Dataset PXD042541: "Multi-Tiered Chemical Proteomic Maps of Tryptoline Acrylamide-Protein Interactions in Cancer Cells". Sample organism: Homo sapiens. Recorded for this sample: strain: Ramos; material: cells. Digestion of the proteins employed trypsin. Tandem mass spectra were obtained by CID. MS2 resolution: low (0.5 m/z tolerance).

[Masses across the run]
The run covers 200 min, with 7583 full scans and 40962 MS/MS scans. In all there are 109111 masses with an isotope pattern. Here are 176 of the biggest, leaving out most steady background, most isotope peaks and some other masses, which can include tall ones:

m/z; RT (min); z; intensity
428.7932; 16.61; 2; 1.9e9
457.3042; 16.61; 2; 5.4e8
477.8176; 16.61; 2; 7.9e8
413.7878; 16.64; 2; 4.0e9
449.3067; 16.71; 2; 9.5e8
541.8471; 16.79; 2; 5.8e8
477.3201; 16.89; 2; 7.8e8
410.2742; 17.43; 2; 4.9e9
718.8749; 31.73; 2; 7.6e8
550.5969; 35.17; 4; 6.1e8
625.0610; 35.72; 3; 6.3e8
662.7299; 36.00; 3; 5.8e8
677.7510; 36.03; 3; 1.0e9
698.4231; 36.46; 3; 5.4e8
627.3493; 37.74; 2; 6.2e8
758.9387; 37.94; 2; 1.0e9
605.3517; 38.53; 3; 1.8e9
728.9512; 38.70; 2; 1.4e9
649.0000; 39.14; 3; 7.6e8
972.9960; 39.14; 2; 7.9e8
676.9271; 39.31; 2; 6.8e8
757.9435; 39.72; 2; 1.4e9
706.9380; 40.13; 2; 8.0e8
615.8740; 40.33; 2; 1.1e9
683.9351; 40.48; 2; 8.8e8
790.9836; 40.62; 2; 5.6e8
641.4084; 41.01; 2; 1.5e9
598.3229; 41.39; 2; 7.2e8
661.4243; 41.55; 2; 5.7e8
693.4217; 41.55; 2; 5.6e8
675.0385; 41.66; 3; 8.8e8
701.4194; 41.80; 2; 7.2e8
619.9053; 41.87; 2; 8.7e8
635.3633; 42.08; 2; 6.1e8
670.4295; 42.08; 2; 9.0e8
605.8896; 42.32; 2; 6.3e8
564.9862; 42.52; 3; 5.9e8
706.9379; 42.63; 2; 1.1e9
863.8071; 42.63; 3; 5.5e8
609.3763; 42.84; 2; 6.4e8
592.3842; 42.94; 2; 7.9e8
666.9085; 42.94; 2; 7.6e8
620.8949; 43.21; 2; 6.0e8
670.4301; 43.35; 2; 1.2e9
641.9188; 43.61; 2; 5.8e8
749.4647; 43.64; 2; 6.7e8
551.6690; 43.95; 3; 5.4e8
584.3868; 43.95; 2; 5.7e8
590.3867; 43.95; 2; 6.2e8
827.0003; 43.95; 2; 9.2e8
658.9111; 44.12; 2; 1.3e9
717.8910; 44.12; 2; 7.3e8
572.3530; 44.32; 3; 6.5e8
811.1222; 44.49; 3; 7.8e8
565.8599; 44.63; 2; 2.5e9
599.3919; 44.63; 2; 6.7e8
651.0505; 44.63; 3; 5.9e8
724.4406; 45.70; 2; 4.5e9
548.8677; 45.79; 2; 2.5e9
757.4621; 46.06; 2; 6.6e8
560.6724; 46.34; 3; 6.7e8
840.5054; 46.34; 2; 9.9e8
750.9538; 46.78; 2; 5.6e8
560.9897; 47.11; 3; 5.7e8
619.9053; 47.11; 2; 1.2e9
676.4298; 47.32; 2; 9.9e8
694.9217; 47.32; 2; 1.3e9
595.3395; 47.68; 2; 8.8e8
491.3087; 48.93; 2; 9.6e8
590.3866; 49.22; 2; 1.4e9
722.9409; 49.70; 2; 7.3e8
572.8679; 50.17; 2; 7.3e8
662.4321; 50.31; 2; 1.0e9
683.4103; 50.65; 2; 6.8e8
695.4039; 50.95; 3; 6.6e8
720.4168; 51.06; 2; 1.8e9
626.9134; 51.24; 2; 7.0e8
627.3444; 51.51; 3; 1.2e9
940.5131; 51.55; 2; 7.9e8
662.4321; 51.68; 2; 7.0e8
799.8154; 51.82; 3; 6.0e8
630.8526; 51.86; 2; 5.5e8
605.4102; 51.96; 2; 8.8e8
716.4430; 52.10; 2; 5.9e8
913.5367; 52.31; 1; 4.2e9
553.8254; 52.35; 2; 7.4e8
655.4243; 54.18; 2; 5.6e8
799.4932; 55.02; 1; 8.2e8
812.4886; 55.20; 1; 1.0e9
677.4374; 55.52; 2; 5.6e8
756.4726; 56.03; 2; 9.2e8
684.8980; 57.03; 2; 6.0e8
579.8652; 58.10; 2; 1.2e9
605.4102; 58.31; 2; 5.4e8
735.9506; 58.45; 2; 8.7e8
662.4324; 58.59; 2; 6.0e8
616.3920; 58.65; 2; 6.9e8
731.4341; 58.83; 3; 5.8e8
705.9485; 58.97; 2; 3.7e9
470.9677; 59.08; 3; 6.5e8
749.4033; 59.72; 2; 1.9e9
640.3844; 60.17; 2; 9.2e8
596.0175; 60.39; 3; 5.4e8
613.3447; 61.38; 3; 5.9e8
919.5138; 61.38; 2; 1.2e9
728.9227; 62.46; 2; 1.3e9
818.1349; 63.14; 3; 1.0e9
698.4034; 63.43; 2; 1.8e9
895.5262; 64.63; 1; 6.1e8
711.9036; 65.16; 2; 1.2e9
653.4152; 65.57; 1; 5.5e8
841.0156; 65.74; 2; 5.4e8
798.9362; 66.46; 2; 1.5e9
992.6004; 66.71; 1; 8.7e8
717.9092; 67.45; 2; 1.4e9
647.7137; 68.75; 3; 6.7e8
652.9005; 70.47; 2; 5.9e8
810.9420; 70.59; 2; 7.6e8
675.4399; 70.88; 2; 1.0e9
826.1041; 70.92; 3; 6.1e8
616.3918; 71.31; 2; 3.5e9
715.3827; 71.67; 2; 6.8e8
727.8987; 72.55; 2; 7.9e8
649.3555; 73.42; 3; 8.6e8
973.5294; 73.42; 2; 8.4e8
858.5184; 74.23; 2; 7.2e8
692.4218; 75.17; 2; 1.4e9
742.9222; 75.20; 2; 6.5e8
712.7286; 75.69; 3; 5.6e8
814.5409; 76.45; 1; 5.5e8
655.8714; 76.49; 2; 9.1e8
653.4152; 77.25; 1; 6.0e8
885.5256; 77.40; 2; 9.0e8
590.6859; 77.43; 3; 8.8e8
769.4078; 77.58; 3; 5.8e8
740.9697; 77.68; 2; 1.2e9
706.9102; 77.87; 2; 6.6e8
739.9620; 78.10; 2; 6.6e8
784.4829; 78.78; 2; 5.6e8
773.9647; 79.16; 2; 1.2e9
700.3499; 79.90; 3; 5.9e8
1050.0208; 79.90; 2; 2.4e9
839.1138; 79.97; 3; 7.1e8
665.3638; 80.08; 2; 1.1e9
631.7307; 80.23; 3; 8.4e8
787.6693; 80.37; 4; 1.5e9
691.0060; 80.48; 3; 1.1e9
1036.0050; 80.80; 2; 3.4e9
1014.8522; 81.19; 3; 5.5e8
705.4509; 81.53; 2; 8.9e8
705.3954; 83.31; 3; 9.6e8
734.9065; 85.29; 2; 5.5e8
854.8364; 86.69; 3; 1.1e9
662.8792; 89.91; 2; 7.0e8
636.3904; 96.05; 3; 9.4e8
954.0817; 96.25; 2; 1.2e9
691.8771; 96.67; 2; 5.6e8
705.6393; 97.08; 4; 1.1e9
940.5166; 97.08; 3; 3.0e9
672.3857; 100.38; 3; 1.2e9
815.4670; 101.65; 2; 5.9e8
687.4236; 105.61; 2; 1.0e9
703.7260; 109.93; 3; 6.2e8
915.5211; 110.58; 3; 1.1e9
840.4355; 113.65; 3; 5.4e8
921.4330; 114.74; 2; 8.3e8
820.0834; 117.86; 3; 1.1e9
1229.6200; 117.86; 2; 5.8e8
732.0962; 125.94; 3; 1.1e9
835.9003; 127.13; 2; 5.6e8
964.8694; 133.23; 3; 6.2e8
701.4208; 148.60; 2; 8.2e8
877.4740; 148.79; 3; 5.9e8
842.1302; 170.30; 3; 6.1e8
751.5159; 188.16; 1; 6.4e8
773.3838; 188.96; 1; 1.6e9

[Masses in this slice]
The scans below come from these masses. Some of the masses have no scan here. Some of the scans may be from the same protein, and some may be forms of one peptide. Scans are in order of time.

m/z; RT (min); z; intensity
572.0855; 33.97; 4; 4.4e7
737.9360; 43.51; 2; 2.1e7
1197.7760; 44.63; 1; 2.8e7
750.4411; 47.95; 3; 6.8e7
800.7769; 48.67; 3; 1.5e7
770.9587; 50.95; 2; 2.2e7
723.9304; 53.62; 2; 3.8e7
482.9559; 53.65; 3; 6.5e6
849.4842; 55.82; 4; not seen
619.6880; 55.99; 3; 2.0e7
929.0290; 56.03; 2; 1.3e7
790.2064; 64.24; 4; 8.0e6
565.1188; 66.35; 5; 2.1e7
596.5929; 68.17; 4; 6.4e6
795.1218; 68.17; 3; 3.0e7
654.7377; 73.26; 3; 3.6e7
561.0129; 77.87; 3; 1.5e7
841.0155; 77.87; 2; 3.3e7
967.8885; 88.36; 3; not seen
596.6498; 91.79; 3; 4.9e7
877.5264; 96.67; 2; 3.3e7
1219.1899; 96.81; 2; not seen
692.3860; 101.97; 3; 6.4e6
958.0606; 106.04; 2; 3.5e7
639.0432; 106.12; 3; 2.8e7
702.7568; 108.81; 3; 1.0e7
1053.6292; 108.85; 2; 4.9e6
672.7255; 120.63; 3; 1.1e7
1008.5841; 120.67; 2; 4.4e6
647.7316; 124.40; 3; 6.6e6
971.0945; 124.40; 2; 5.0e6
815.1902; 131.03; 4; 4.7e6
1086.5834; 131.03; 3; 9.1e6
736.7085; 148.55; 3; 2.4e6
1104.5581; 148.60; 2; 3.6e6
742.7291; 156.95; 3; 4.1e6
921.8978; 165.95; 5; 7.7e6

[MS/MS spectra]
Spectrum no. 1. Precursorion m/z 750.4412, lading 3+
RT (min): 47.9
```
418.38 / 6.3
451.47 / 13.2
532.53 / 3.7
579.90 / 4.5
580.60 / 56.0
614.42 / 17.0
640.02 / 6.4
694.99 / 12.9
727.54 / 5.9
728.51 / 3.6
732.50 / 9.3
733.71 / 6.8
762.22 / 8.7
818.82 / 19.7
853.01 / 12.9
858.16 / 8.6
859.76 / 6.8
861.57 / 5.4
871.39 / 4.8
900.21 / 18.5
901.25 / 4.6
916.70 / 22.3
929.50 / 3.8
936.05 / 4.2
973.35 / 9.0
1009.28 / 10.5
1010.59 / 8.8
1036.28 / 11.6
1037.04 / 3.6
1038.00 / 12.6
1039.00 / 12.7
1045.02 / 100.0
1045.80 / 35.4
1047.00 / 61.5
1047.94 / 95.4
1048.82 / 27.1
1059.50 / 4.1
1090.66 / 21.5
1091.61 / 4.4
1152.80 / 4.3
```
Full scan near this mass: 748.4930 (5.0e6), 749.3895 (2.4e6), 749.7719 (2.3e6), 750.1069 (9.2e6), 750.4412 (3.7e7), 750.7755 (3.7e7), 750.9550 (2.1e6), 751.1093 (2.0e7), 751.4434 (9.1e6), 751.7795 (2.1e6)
Ions assigned: y4++ (580.60), y10++ (916.70), b7 (1090.66), b9++ (818.82), b10++ (900.21), y2 (614.42), y1 (451.47), y6++ (694.99), b4 (732.50), b8++ (762.22), y9++ (859.76), b1 (418.38), y3 (727.54), b5 (861.57), b7 isotope (1091.61), b2 (532.53), y3 isotope (728.51)
Match: (+304.21)-LNAEENDK(+304.21)LYK(+304.21)
Assignment confidence: 99%
Source protein: Nesprin-2 (SYNE2, Q8WXH0)

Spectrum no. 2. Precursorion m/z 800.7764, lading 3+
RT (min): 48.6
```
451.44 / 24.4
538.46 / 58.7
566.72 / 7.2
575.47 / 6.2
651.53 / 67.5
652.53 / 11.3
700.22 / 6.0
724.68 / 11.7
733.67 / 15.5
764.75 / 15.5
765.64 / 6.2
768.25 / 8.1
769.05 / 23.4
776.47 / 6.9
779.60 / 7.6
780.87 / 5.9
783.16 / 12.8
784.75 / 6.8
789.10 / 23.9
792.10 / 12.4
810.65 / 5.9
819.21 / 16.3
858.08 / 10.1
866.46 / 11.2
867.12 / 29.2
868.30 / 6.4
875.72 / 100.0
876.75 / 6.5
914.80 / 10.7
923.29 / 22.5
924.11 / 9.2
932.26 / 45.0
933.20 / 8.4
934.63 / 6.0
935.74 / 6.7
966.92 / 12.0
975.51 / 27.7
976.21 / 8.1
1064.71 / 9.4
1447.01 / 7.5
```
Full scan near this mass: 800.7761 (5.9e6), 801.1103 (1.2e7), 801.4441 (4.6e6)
Ions assigned: b13++ (875.72), y3 (651.53), y2 (538.46), b14++ (932.26), b15++ or y15-H2O++ (975.51), y1 (451.44), b14-H2O++ (923.29), b12++ (819.21), y4 (764.75), b10++ (733.67), b10-H2O++ (724.68), y3 isotope (652.53), b13-H2O++ (866.46), a4 (776.47), y6 (935.74), b7++ (575.47), y4 isotope (765.64), y10++ (700.22)
Match: K(+304.21)QDQPTFDNSGNILSK(+304.21)
Assignment confidence: 80%
Could also be: (+304.21)-KQDQPTFDNSGNILSK(+304.21) (10%)
Source protein: Nesprin-2 (SYNE2, Q8WXH0)

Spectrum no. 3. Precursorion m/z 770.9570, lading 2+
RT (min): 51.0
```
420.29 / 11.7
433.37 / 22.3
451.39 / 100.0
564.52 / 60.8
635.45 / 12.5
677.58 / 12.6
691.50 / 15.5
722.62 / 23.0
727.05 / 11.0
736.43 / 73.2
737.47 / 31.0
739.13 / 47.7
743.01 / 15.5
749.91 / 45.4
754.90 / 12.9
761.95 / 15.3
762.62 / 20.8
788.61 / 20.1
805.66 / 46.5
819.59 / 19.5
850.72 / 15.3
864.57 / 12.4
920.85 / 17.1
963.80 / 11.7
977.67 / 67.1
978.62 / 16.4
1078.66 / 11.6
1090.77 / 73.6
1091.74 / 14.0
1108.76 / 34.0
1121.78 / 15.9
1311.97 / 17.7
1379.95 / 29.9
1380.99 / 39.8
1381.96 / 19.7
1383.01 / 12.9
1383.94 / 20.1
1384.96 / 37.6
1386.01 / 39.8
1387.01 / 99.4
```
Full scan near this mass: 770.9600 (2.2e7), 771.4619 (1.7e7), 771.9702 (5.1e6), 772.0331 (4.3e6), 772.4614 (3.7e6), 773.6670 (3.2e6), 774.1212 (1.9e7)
Ions assigned: y1 (451.39), b7 (1090.77), b4 (736.43), y6 (977.67), y2 (564.52), y4 (805.66), y7 (1108.76), b4 isotope (737.47), b1 (433.37), y4-NH3 (788.61), y5 (920.85), y6 isotope (978.62), prec-H2O++ (761.95), y3 (677.58), b5 (864.57)
Match: (+304.21)-QMGDQLIK(+304.21)
Assignment confidence: 99%
Source protein: Nesprin-2 (SYNE2, Q8WXH0)

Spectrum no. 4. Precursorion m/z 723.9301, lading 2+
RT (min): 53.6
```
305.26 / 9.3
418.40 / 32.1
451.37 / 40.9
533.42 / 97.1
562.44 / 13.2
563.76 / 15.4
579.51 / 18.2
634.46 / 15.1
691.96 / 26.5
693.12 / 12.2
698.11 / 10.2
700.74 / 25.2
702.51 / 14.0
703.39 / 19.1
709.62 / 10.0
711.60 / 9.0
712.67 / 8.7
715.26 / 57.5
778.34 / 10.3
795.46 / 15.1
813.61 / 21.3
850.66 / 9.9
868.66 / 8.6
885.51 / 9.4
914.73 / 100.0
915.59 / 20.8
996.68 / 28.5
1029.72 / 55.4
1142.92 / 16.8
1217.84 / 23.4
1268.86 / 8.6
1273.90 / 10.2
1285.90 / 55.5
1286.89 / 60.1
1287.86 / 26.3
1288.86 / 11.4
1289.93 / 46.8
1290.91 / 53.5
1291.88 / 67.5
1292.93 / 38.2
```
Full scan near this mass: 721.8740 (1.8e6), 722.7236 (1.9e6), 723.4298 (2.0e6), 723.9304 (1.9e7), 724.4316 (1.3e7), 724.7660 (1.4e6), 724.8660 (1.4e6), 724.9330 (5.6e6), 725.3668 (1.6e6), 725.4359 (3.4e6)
Ions assigned: y5 (914.73), b2 (533.42), prec-H2O++ (715.26), y6 (1029.72), y1 (451.37), b1 (418.40), b6 (996.68), y4 (813.61), y5 isotope (915.59), y2 (579.51), b3 (634.46), y2-NH3 (562.44), y3-NH3 (709.62), b5-H2O (850.66), b5 (868.66)
Match: (+304.21)-LDTSFQK(+304.21)
Assignment confidence: 99%
Source protein: Nesprin-2 (SYNE2, Q8WXH0)

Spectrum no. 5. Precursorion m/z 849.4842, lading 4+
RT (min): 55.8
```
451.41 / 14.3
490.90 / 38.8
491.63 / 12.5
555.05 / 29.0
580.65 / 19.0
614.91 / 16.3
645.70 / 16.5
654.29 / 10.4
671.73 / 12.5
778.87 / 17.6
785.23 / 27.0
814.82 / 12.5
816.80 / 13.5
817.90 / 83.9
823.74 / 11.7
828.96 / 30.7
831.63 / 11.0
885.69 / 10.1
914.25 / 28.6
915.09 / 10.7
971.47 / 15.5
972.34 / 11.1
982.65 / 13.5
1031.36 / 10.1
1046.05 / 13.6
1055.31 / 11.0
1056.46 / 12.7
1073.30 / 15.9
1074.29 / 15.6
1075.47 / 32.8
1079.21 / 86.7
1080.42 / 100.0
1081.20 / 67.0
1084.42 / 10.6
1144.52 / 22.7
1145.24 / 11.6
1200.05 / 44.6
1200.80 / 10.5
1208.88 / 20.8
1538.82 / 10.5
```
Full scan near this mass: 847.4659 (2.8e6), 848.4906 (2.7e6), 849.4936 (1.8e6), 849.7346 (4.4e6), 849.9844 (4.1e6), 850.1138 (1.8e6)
Ions assigned: b3++ (490.90), b14-H2O++ or b14-NH3++ (1075.47), b4++ (555.05), y11++ or b11++ (914.25), b8++ or y8++ (785.23), y15++ (1144.52), y5++ (614.91), y12++ or b12++ (971.47), y1 (451.41), y6++ (671.73), b14++ (1084.42), b6++ (654.29), b10++ (885.69)
Match: (+304.21)-K(+304.21)QDQPTFDNSGNILSK(+304.21)EEK(+304.21)
Assignment confidence: 99%
Source protein: Nesprin-2 (SYNE2, Q8WXH0)

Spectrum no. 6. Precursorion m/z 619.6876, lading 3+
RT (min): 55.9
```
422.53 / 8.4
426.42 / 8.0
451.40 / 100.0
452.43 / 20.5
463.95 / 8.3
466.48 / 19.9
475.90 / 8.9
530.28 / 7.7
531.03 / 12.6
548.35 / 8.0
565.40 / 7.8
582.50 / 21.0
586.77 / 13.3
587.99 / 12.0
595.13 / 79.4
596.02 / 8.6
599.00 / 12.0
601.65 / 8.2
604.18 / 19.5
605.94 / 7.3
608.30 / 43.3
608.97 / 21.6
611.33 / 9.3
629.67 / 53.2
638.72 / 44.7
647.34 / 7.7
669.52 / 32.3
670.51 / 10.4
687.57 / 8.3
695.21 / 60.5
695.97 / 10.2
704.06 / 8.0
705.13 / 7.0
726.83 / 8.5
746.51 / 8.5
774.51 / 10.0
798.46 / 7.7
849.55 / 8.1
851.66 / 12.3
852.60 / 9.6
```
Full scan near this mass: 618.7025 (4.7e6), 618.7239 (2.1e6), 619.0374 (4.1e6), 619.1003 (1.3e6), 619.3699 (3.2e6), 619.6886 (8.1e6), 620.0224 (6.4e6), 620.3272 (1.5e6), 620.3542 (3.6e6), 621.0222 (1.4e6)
Ions assigned: y1 (451.40), b8++ (595.13), b10-H2O++ (695.21), b9-H2O++ (629.67), b9++ (638.72), y3 (669.52), y2 (582.50), y1 isotope (452.43), b6++ (466.48), y3 isotope (670.51), b4 (746.51), y5++ (463.95), y2-NH3 (565.40), y4 (798.46), y9-H2O++ (647.34), b7++ (530.28)
Match: (+304.21)-QLSLNAQESMK(+304.21)
Assignment confidence: 99%
Source protein: Nesprin-2 (SYNE2, Q8WXH0)

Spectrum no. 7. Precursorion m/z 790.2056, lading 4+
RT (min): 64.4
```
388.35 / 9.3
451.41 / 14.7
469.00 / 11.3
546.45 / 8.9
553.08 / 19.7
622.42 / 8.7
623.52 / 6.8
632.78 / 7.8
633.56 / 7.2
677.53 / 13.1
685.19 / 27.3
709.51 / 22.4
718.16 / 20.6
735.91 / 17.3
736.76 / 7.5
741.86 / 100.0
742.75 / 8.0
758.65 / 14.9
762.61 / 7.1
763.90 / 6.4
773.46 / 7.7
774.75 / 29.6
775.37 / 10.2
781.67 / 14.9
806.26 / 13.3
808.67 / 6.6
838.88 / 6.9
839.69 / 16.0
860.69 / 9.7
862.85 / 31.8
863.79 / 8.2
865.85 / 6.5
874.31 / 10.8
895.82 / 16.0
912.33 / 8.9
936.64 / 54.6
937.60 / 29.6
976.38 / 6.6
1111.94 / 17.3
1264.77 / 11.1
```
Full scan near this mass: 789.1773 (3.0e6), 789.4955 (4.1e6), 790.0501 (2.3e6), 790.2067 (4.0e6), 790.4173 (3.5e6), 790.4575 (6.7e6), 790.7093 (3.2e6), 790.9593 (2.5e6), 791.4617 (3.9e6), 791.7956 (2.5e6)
Ions assigned: b13+++ or y7++ (741.86), y5 (936.64), y9++ (862.85), b10++ (774.75), y5 isotope (937.60), y6++ (685.19), b9++ (718.16), b13++ (1111.94), b12++ (895.82), y4 (839.69), y1 (451.41), y8++ (806.26), y5++ (469.00), b16+++ or y16-H2O+++ (860.69), y10++ (912.33), b11++ (838.88), y11++ (976.38)
Match: QK(+304.21)DFQQQQVLELK(+304.21)PMEQK(+304.21)
Assignment confidence: 99%
Source protein: Nesprin-2 (SYNE2, Q8WXH0)

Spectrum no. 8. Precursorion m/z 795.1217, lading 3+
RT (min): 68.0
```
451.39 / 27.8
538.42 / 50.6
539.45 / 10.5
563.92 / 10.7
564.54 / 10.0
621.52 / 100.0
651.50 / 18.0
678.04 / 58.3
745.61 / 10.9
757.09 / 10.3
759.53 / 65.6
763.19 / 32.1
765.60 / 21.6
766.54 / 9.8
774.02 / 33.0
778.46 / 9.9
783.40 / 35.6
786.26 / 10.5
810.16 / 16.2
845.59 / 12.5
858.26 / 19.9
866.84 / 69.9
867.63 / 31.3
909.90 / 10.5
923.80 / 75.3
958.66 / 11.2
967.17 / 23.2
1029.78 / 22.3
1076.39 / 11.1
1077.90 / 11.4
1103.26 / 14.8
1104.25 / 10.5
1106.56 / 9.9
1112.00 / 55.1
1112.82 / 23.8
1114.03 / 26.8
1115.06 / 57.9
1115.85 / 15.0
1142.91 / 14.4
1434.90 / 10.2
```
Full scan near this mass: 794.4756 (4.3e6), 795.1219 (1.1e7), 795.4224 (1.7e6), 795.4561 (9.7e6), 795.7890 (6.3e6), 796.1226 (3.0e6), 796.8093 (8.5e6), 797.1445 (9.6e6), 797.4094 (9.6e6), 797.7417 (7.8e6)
Ions assigned: b5++ (621.52), b10++ (923.80), b9++ or y5 (866.84), b7++ (759.53), b6++ (678.04), y2 (538.42), y1 (451.39), b11++ (967.17), y6 (1029.78), y4 (765.60), b9-H2O++ (858.26), y3 (651.50), b8++ (810.16), y7 (1142.91), b4++ (563.92), y2 isotope (539.45), y4 isotope (766.54)
Match: (+304.21)-K(+304.21)MEEDIYTNLSK(+304.21)
Assignment confidence: 99%
Source protein: Nesprin-2 (SYNE2, Q8WXH0)

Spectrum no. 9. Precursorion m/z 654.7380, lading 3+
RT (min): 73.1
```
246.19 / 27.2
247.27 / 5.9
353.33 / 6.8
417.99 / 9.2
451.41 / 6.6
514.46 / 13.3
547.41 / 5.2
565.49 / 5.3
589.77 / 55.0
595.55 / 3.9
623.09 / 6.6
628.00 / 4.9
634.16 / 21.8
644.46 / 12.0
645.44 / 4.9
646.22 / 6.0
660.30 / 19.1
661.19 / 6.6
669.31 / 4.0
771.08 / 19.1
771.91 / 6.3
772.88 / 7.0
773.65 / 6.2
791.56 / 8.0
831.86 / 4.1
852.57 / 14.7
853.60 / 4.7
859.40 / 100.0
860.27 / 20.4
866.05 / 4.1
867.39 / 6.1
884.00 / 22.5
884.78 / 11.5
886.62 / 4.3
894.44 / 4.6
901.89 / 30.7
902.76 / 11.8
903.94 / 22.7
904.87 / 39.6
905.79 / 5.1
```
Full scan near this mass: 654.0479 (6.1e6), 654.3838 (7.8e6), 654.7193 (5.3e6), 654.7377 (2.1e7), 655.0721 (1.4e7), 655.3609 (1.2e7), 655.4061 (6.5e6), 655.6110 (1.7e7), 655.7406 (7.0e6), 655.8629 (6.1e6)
Ions assigned: b10++ (859.40), y2 (246.19), b6++ or b3 (660.30), y6 (644.46), y4 (417.99), y6 isotope (645.44), b5 (886.62), y8++ (595.55)
Match: (+304.21)-EIILLK(+304.21)PEGDAR
Assignment confidence: 99%
Source protein: Nesprin-2 (SYNE2, Q8WXH0)

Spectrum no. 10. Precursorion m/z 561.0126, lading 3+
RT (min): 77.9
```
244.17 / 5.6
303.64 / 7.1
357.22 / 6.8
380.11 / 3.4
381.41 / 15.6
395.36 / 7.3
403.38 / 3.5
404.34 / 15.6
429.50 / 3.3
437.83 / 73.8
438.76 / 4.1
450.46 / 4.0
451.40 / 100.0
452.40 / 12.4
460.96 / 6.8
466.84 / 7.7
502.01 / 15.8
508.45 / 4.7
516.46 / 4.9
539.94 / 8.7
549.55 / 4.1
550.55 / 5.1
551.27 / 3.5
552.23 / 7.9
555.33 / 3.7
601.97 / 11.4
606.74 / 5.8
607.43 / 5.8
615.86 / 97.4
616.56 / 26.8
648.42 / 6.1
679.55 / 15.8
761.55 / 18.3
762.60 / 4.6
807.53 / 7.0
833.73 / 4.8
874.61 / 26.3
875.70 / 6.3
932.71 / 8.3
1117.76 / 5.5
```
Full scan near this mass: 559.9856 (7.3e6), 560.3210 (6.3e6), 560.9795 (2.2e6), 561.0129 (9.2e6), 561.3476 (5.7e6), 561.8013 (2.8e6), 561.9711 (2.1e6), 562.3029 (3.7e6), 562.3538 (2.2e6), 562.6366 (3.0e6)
Ions assigned: y1 (451.40), b8++ (615.86), b5++ (437.83), b5 (874.61), b4 (761.55), y3 (679.55), b6++ (502.01), b4++ (381.41), y4++ (404.34), y1 isotope (452.40), y4-H2O++ (395.36), y4 (807.53), y5++ (460.96), b5 isotope (875.70), b3 (648.42), b7 (1117.76), b7-H2O++ (550.55), y6-H2O++ (508.45), b4 isotope (762.60)
Match: (+304.21)-TNQLLQDIK(+304.21)
Assignment confidence: 99%
Source protein: Nesprin-2 (SYNE2, Q8WXH0)

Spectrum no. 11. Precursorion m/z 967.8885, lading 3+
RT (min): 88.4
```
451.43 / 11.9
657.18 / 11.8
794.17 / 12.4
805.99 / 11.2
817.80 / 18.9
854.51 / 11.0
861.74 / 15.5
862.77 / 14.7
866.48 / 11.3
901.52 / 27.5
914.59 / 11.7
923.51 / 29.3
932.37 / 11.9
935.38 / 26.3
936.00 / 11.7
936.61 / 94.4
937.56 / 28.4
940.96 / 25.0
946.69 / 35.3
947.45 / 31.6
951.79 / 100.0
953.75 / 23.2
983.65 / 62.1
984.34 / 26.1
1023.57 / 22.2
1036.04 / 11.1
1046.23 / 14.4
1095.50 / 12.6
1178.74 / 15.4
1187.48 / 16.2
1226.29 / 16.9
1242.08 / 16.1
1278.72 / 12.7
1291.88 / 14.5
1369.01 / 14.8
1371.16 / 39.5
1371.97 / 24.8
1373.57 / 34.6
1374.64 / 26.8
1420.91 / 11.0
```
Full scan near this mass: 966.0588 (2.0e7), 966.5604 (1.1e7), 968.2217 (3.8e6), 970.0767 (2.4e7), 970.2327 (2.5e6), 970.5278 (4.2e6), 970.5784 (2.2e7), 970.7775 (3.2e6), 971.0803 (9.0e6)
Compared with scan 7, the neutral mass is about 256.15 Da lighter. The peaks in common include scan 7's y1, y5 and y8++. Moved by the same mass, divided by the ion's charge: scan 7's b13++ to 983.65 (b11++ here).
Ions assigned: b5 (951.79), y5 (936.61), b11++ (983.65), y5 isotope (937.56), b15++ (1226.29), y15++ (1242.08), b7 (1178.74), y6 (1369.01), b8 (1291.88), y13-H2O++ (1095.50), y1 (451.43), y8++ (805.99), b9 (1420.91)
Match: (+304.21)-DFQQQQVLELK(+304.21)PMEQK(+304.21)
Assignment confidence: 99%
Source protein: Nesprin-2 (SYNE2, Q8WXH0)

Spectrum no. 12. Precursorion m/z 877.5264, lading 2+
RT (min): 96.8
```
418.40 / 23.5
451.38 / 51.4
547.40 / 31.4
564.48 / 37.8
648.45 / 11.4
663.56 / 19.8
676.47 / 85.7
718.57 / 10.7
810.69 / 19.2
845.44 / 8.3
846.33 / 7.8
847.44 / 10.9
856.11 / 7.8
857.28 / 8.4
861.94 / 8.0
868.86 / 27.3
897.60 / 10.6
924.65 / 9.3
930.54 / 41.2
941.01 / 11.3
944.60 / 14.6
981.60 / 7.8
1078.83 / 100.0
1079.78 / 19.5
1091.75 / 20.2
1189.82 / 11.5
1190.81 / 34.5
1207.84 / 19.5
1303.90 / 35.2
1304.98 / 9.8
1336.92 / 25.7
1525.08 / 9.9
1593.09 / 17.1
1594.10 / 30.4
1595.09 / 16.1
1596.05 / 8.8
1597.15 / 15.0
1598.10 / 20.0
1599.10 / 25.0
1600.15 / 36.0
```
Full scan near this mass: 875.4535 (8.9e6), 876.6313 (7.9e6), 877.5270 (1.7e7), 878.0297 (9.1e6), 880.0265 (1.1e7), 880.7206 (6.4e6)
Ions assigned: y7 (1078.83), b3 (676.47), y1 (451.38), y2 (564.48), b9 (1303.90), b8 (1190.81), b2 (547.40), prec-H2O++ (868.86), y9 (1336.92), b1 (418.40), b7 (1091.75), y3 (663.56), y8 (1207.84), y7 isotope (1079.78), y4 (810.69), b6 (944.60), y8-H2O (1189.82), a3 (648.45), b9 isotope (1304.98), y5 (924.65), y6 (981.60)
Match: (+304.21)-LEEPGNFVLK(+304.21)
Assignment confidence: 99%
Source protein: Nesprin-2 (SYNE2, Q8WXH0)

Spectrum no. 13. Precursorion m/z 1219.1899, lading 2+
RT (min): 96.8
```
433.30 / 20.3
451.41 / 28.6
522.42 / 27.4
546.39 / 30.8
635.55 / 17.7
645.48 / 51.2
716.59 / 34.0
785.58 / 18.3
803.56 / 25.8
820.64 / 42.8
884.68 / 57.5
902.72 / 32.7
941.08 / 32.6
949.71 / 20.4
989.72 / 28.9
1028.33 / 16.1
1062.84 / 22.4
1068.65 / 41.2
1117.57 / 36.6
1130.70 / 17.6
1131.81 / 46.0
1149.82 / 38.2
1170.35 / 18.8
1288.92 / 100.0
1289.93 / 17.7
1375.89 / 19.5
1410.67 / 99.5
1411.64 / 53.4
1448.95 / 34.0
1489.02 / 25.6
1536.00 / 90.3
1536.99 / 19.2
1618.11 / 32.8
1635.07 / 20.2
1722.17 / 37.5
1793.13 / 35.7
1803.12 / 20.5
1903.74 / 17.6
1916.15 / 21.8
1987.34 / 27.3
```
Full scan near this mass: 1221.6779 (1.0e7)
Ions assigned: y9 (1288.92), y11 (1536.00), b6-H2O (884.68), b8-H2O (1131.81), y5 (820.64), b8 (1149.82), y13 (1722.17), y14 (1793.13), y10 (1448.95), b4 (716.59), b12 (1618.11), b6 (902.72), b2 (546.39), b7 (989.72), y1 (451.41), y2 (522.42), b16 or y16-H2O (1987.34), b5 (803.56), b11 (1489.02), y7 (1062.84), b15 (1916.15), b14 (1803.12), y6 (949.71), b1 (433.30), y12 (1635.07), b10 (1375.89), y11 isotope (1536.99), b5-H2O (785.58), y9 isotope (1289.93), y3 (635.55)
Match: (+304.21)-QLVASVSC(+57.02)PELEGQIAK(+304.21)
Assignment confidence: 99%
Source protein: Nesprin-2 (SYNE2, Q8WXH0)

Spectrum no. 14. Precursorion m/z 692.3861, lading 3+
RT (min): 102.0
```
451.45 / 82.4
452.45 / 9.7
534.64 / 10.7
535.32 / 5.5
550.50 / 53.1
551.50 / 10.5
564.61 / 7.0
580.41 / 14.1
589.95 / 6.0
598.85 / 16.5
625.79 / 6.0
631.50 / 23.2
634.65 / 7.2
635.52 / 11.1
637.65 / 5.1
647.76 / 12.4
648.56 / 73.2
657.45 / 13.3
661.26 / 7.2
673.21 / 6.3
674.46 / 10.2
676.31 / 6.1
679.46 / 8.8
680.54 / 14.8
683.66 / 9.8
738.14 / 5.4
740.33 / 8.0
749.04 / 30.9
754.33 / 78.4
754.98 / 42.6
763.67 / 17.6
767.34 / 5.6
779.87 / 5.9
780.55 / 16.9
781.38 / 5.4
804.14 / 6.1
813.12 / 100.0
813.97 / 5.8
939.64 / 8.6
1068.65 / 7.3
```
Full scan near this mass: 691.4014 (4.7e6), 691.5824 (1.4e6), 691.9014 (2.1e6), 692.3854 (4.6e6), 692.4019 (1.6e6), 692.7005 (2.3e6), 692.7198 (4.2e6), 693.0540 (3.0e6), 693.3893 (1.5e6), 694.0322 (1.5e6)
Ions assigned: b11++ (813.12), y1 (451.45), b10-H2O++ (754.33), b8++ (648.56), y2 (550.50), b10++ (763.67), y4 (780.55), b7++ (598.85), y2 isotope (551.50), y1 isotope (452.45), y3 (679.46), b5 (939.64), b6 (1068.65), b11-H2O++ (804.14), b7-H2O++ (589.95), b2 (535.32), y4 isotope (781.38)
Match: (+304.21)-ETFWAEQVTEVK(+304.21)
Assignment confidence: 99%
Source protein: Nesprin-2 (SYNE2, Q8WXH0)

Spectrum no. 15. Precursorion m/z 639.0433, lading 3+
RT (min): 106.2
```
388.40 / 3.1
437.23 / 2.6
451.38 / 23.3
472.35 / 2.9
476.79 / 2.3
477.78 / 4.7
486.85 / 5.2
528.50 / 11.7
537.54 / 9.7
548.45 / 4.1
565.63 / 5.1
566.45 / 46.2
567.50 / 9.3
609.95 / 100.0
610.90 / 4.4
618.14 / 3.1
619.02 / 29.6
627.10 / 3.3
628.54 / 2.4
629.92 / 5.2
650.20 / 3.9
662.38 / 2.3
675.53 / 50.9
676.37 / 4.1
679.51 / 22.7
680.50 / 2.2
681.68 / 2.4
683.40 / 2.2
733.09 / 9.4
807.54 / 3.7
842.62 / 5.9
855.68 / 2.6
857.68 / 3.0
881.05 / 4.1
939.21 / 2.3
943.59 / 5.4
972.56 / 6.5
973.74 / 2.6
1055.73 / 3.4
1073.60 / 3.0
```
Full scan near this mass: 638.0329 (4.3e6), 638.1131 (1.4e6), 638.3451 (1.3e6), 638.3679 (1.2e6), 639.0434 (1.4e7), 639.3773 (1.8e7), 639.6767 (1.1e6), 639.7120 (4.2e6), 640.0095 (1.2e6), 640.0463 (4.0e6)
Ions assigned: b9-H2O++ (609.95), b10++ (675.53), y2 (566.45), b9++ (619.02), y1 (451.38), y3 (679.51), b8-H2O++ (528.50), b8++ (537.54), b11++ (733.09), y2 isotope (567.50), b7 (972.56), y4 (842.62), y5 (943.59), b7++ (486.85), y7++ (565.63), y2-H2O (548.45), b8 (1073.60), y5++ (472.35), b7 isotope (973.74), y3 isotope (680.50)
Match: (+304.21)-VGPLDSVTYLDK(+304.21)
Assignment confidence: 99%
Source protein: Nesprin-2 (SYNE2, Q8WXH0)

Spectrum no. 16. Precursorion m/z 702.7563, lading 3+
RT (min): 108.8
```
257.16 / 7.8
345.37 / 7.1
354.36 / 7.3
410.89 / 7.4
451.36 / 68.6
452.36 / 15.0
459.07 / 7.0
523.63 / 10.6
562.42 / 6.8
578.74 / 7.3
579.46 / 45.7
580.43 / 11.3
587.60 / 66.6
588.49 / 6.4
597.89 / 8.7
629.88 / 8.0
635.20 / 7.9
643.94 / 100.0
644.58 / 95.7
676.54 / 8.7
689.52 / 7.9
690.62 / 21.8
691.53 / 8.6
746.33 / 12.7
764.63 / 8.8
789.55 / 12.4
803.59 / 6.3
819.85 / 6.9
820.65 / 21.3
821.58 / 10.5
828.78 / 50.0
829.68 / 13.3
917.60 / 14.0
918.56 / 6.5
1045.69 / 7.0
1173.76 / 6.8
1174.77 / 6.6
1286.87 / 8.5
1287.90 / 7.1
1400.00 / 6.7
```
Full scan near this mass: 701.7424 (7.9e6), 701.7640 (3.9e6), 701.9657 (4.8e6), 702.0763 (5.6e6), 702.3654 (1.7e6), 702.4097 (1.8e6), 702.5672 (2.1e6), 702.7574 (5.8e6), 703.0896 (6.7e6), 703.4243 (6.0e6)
Ions assigned: b8++ (643.94), y1 (451.36), b7++ (587.60), b11++ (828.78), y2 (579.46), y4 (820.65), y1 isotope (452.36), b5 (917.60), b4 (789.55), y2 isotope (580.43), b6++ (523.63), y4 isotope (821.58), b10++ (764.63), b3 (676.54), b8 (1286.87), y3-H2O (689.52), y4++ (410.89), y3++ (354.36), b8 isotope (1287.90), b6 (1045.69), y2-NH3 (562.42), b7 (1173.76), b9 (1400.00), b5 isotope (918.56), y4-NH3 (803.59)
Match: (+304.21)-LEEIQQQILQQK(+304.21)
Assignment confidence: 99%
Source protein: Nesprin-2 (SYNE2, Q8WXH0)

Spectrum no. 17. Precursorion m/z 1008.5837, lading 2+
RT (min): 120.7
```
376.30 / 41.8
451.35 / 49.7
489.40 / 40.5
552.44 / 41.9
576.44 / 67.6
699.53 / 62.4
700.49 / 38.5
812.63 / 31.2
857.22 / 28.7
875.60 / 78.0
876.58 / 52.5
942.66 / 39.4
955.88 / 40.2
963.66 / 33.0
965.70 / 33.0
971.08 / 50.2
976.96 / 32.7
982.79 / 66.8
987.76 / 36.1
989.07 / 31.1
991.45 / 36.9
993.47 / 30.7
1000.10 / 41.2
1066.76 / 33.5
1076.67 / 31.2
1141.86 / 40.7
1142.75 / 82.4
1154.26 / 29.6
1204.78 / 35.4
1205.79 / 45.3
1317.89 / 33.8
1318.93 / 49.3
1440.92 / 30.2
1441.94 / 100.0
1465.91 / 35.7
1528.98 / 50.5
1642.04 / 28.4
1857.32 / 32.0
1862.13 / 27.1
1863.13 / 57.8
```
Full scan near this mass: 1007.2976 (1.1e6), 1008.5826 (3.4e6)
Ions assigned: b6 (875.60), b3 (576.44), y3 (699.53), b6 isotope (876.58), y1 (451.35), y2 (552.44), b1 (376.30), y7 (1141.86), b2 (489.40), b9 (1204.78), b10 (1317.89), y4 (812.63), y10 (1440.92)
Match: (+304.21)-ALSPSDSLEIFTK(+304.21)
Assignment confidence: 99%
Source protein: Nesprin-2 (SYNE2, Q8WXH0)

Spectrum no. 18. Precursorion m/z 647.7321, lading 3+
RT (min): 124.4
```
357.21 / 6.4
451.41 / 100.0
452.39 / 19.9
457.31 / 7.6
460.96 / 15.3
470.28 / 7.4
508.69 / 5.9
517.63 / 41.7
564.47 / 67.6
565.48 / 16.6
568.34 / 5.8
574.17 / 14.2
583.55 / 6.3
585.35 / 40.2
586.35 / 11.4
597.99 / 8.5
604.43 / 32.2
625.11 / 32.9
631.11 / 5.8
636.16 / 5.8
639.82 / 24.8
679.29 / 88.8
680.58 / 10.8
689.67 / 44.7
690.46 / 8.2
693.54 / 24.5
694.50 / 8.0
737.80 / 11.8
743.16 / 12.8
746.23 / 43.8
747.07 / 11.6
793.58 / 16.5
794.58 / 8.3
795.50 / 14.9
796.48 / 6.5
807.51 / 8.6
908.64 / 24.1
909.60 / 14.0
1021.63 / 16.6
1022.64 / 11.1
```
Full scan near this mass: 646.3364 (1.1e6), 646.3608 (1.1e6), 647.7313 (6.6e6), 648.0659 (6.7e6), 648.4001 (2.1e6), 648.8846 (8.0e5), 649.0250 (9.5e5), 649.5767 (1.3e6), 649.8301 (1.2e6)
Ions assigned: y1 (451.41), y9++ (679.29), y2 (564.47), b12++ (689.67), b13++ (746.23), y6++ (517.63), b5 (585.35), b11++ (625.11), y3 (693.54), b8 (908.64), y1 isotope (452.39), y2 isotope (565.48), b9 (1021.63), y5++ (460.96), b7 (795.50), y7++ (574.17), b8 isotope (909.60), y10++ (743.16), b5 isotope (586.35), b9 isotope (1022.64), b12-H2O++ (680.58), y3 isotope (694.50), b4 (457.31), b7 isotope (796.48)
Match: SQLQQPLLINLEIK(+304.21)
Assignment confidence: 99%
Source protein: Nesprin-2 (SYNE2, Q8WXH0)

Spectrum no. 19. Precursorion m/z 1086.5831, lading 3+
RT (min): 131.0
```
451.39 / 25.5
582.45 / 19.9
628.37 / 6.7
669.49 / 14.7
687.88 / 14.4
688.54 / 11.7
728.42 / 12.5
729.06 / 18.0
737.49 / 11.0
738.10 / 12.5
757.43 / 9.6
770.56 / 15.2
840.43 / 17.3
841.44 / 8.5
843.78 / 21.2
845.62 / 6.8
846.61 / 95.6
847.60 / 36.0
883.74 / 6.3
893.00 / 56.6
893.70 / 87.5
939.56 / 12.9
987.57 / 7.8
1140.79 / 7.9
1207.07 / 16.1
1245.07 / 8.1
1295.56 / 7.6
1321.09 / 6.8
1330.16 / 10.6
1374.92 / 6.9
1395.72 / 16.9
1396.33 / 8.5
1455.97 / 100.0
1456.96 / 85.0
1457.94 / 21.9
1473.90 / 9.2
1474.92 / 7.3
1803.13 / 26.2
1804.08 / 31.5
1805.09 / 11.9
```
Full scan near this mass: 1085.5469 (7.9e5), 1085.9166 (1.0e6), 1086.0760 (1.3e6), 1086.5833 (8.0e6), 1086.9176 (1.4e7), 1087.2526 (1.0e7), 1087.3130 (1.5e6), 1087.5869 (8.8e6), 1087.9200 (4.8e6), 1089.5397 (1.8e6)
Ions assigned: y10 (1455.97), b5 (846.61), y10 isotope (1456.96), y13++ (893.00), b5 isotope (847.60), b15 isotope (1804.08), b15 (1803.13), y1 (451.39), b14-H2O++ (843.78), y2 (582.45), y20++ (1207.07), y4 (770.56), y3 (669.49), b11++ (687.88), y10++ or b12-H2O++ (728.42), b12++ (737.49), b12 (1473.90), b21++ (1245.07), y7 (1140.79), b22++ (1295.56), b12 isotope (1474.92), b11 (1374.92), y5 (883.74)
Match: (+304.21)-SIQNVPESSGAVETVPAFQEITSMK(+304.21)
Assignment confidence: 90%
Source protein: Nesprin-2 (SYNE2, Q8WXH0)

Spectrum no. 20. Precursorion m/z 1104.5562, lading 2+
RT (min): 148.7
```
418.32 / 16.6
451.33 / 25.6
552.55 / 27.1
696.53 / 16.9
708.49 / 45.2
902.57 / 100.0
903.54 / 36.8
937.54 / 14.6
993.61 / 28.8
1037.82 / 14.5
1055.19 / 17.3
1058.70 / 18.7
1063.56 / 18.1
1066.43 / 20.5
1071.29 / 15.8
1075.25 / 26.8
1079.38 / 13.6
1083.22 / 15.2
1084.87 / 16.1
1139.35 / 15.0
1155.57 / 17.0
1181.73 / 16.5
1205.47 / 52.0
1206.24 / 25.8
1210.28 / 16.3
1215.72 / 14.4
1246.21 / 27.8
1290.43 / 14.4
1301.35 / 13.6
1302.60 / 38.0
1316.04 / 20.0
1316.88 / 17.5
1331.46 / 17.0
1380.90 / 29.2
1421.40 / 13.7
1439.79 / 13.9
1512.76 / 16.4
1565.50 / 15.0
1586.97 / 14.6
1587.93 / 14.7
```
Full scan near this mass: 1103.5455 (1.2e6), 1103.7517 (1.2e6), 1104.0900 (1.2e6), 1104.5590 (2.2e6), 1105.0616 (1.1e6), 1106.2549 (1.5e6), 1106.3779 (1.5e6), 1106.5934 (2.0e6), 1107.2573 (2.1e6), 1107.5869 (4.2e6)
Ions assigned: y8 (993.61), b3 (696.53), b1 (418.32), y12 (1512.76), b5 (937.54), b7 (1215.72)
Match: (+304.21)-IYDQLYDEVNMMTIR
Assignment confidence: 90%
Source protein: Nesprin-2 (SYNE2, Q8WXH0)

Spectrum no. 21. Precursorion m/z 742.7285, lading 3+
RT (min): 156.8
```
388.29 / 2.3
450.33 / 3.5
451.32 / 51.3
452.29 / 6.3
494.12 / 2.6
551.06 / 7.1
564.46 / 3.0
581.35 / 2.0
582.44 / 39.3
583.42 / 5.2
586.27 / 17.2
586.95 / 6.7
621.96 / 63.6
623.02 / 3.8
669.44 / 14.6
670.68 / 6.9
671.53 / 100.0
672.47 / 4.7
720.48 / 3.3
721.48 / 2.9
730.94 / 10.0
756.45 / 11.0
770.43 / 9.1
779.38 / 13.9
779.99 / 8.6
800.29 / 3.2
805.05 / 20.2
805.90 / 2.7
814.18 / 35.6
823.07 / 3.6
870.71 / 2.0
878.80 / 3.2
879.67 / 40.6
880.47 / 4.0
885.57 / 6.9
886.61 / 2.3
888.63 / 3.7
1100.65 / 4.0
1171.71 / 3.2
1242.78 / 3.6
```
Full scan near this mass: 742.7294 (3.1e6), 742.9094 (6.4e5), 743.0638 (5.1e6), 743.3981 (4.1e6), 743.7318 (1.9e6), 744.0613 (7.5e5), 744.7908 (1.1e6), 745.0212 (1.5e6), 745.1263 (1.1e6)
Ions assigned: b9++ (671.53), b8++ (621.96), y1 (451.32), b13-H2O++ (879.67), y2 (582.44), b12-H2O++ (814.18), b7++ (586.27), y3 (669.44), b11++ (779.38), y4 (756.45), b11-H2O++ (770.43), y5 (885.57), y1 isotope (452.29), y2 isotope (583.42), b6 (1100.65), b13++ (888.63), b12++ (823.07), b8 (1242.78), b7 (1171.71), y5 isotope (886.61)
Match: (+304.21)-DFQEYLAAVESSMK(+304.21)
Assignment confidence: 99%
Source protein: Nesprin-2 (SYNE2, Q8WXH0)

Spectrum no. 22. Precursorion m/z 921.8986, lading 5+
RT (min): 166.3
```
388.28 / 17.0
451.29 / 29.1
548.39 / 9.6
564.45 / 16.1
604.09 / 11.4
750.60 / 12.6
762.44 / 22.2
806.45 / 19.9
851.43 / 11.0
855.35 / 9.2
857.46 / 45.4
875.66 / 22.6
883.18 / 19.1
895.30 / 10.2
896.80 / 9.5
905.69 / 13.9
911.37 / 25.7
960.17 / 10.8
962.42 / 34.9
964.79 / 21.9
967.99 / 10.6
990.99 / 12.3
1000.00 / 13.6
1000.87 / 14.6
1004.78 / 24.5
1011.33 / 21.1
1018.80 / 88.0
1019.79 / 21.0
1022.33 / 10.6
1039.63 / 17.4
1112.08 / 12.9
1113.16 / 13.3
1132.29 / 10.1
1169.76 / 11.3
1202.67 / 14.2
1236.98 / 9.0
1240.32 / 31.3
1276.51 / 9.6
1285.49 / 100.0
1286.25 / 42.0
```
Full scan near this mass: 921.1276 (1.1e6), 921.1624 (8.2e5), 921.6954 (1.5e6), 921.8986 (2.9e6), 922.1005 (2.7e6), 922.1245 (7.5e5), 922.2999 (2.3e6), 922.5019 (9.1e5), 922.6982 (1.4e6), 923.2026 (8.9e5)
Ions assigned: y19++ (1285.49), b12++ (1018.80), y19+++ (857.46), b11++ (962.42), y1 (451.29), b6 (1004.78), b5 (875.66), b4 (762.44), y12++ (883.18), y2 (564.45), y5 (1000.87), b26+++ (1202.67), b10++ (905.69), y3 (750.60), y18++ (1236.98)
Match: (+304.21)-QLSEIEEEDK(+304.21)LLPTEDQSFNDLAHDVIHWIK(+304.21) via the M+1 peak
Assignment confidence: 90%
Source protein: Nesprin-2 (SYNE2, Q8WXH0)

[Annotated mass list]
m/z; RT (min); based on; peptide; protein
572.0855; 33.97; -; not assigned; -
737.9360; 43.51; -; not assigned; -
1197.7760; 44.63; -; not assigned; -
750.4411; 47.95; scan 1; (+304.21)-LNAEENDK(+304.21)LYK(+304.21); SYNE2
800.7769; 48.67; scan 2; K(+304.21)QDQPTFDNSGNILSK(+304.21) (site uncertain); SYNE2
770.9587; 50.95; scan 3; (+304.21)-QMGDQLIK(+304.21); SYNE2
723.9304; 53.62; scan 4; (+304.21)-LDTSFQK(+304.21); SYNE2
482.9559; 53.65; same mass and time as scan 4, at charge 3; (+304.21)-LDTSFQK(+304.21); SYNE2
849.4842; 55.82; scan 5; (+304.21)-K(+304.21)QDQPTFDNSGNILSK(+304.21)EEK(+304.21); SYNE2
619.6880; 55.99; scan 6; (+304.21)-QLSLNAQESMK(+304.21); SYNE2
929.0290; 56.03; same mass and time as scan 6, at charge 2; (+304.21)-QLSLNAQESMK(+304.21); SYNE2
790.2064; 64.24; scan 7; QK(+304.21)DFQQQQVLELK(+304.21)PMEQK(+304.21); SYNE2
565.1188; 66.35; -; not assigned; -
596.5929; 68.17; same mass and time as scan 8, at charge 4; (+304.21)-K(+304.21)MEEDIYTNLSK(+304.21); SYNE2
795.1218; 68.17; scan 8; (+304.21)-K(+304.21)MEEDIYTNLSK(+304.21); SYNE2
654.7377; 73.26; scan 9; (+304.21)-EIILLK(+304.21)PEGDAR; SYNE2
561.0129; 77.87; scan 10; (+304.21)-TNQLLQDIK(+304.21); SYNE2
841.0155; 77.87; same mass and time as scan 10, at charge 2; (+304.21)-TNQLLQDIK(+304.21); SYNE2
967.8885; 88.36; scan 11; (+304.21)-DFQQQQVLELK(+304.21)PMEQK(+304.21); SYNE2
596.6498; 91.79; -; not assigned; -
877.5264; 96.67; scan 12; (+304.21)-LEEPGNFVLK(+304.21); SYNE2
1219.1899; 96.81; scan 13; (+304.21)-QLVASVSC(+57.02)PELEGQIAK(+304.21); SYNE2
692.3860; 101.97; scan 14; (+304.21)-ETFWAEQVTEVK(+304.21); SYNE2
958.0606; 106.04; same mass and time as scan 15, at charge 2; (+304.21)-VGPLDSVTYLDK(+304.21); SYNE2
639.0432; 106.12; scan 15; (+304.21)-VGPLDSVTYLDK(+304.21); SYNE2
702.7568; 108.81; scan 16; (+304.21)-LEEIQQQILQQK(+304.21); SYNE2
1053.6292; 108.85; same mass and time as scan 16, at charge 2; (+304.21)-LEEIQQQILQQK(+304.21); SYNE2
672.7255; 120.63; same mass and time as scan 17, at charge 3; (+304.21)-ALSPSDSLEIFTK(+304.21); SYNE2
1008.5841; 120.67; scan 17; (+304.21)-ALSPSDSLEIFTK(+304.21); SYNE2
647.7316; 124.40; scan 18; SQLQQPLLINLEIK(+304.21); SYNE2
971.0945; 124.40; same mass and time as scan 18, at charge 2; SQLQQPLLINLEIK(+304.21); SYNE2
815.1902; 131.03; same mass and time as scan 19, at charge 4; (+304.21)-SIQNVPESSGAVETVPAFQEITSMK(+304.21); SYNE2
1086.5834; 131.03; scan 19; (+304.21)-SIQNVPESSGAVETVPAFQEITSMK(+304.21); SYNE2
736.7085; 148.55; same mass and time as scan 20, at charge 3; (+304.21)-IYDQLYDEVNMMTIR; SYNE2
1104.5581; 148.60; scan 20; (+304.21)-IYDQLYDEVNMMTIR; SYNE2
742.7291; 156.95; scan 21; (+304.21)-DFQEYLAAVESSMK(+304.21); SYNE2
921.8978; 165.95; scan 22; (+304.21)-QLSEIEEEDK(+304.21)LLPTEDQSFNDLAHDVIHWIK(+304.21) via the M+1 peak; SYNE2

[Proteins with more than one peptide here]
- Scans 1, 2, 3, 4, 5, 6, 7, 8, 9, 10, 11, 12, 13, 14, 15, 16, 17, 18, 19, 20, 21 and 22: 22 peptides of Nesprin-2 (SYNE2, Q8WXH0). These scans cover residues 535-541, 677-695, 1278-1287, 1770-1794, 2028-2058, 2085-2096, 2418-2428, 2524-2537, 2548-2559, 3125-3135, 3170-3183, 3366-3377, 3537-3561, 3970-3978, 4379-4396, 4809-4820, 4904-4920, 5281-5295 and 5975-5982 of its 6885 residues.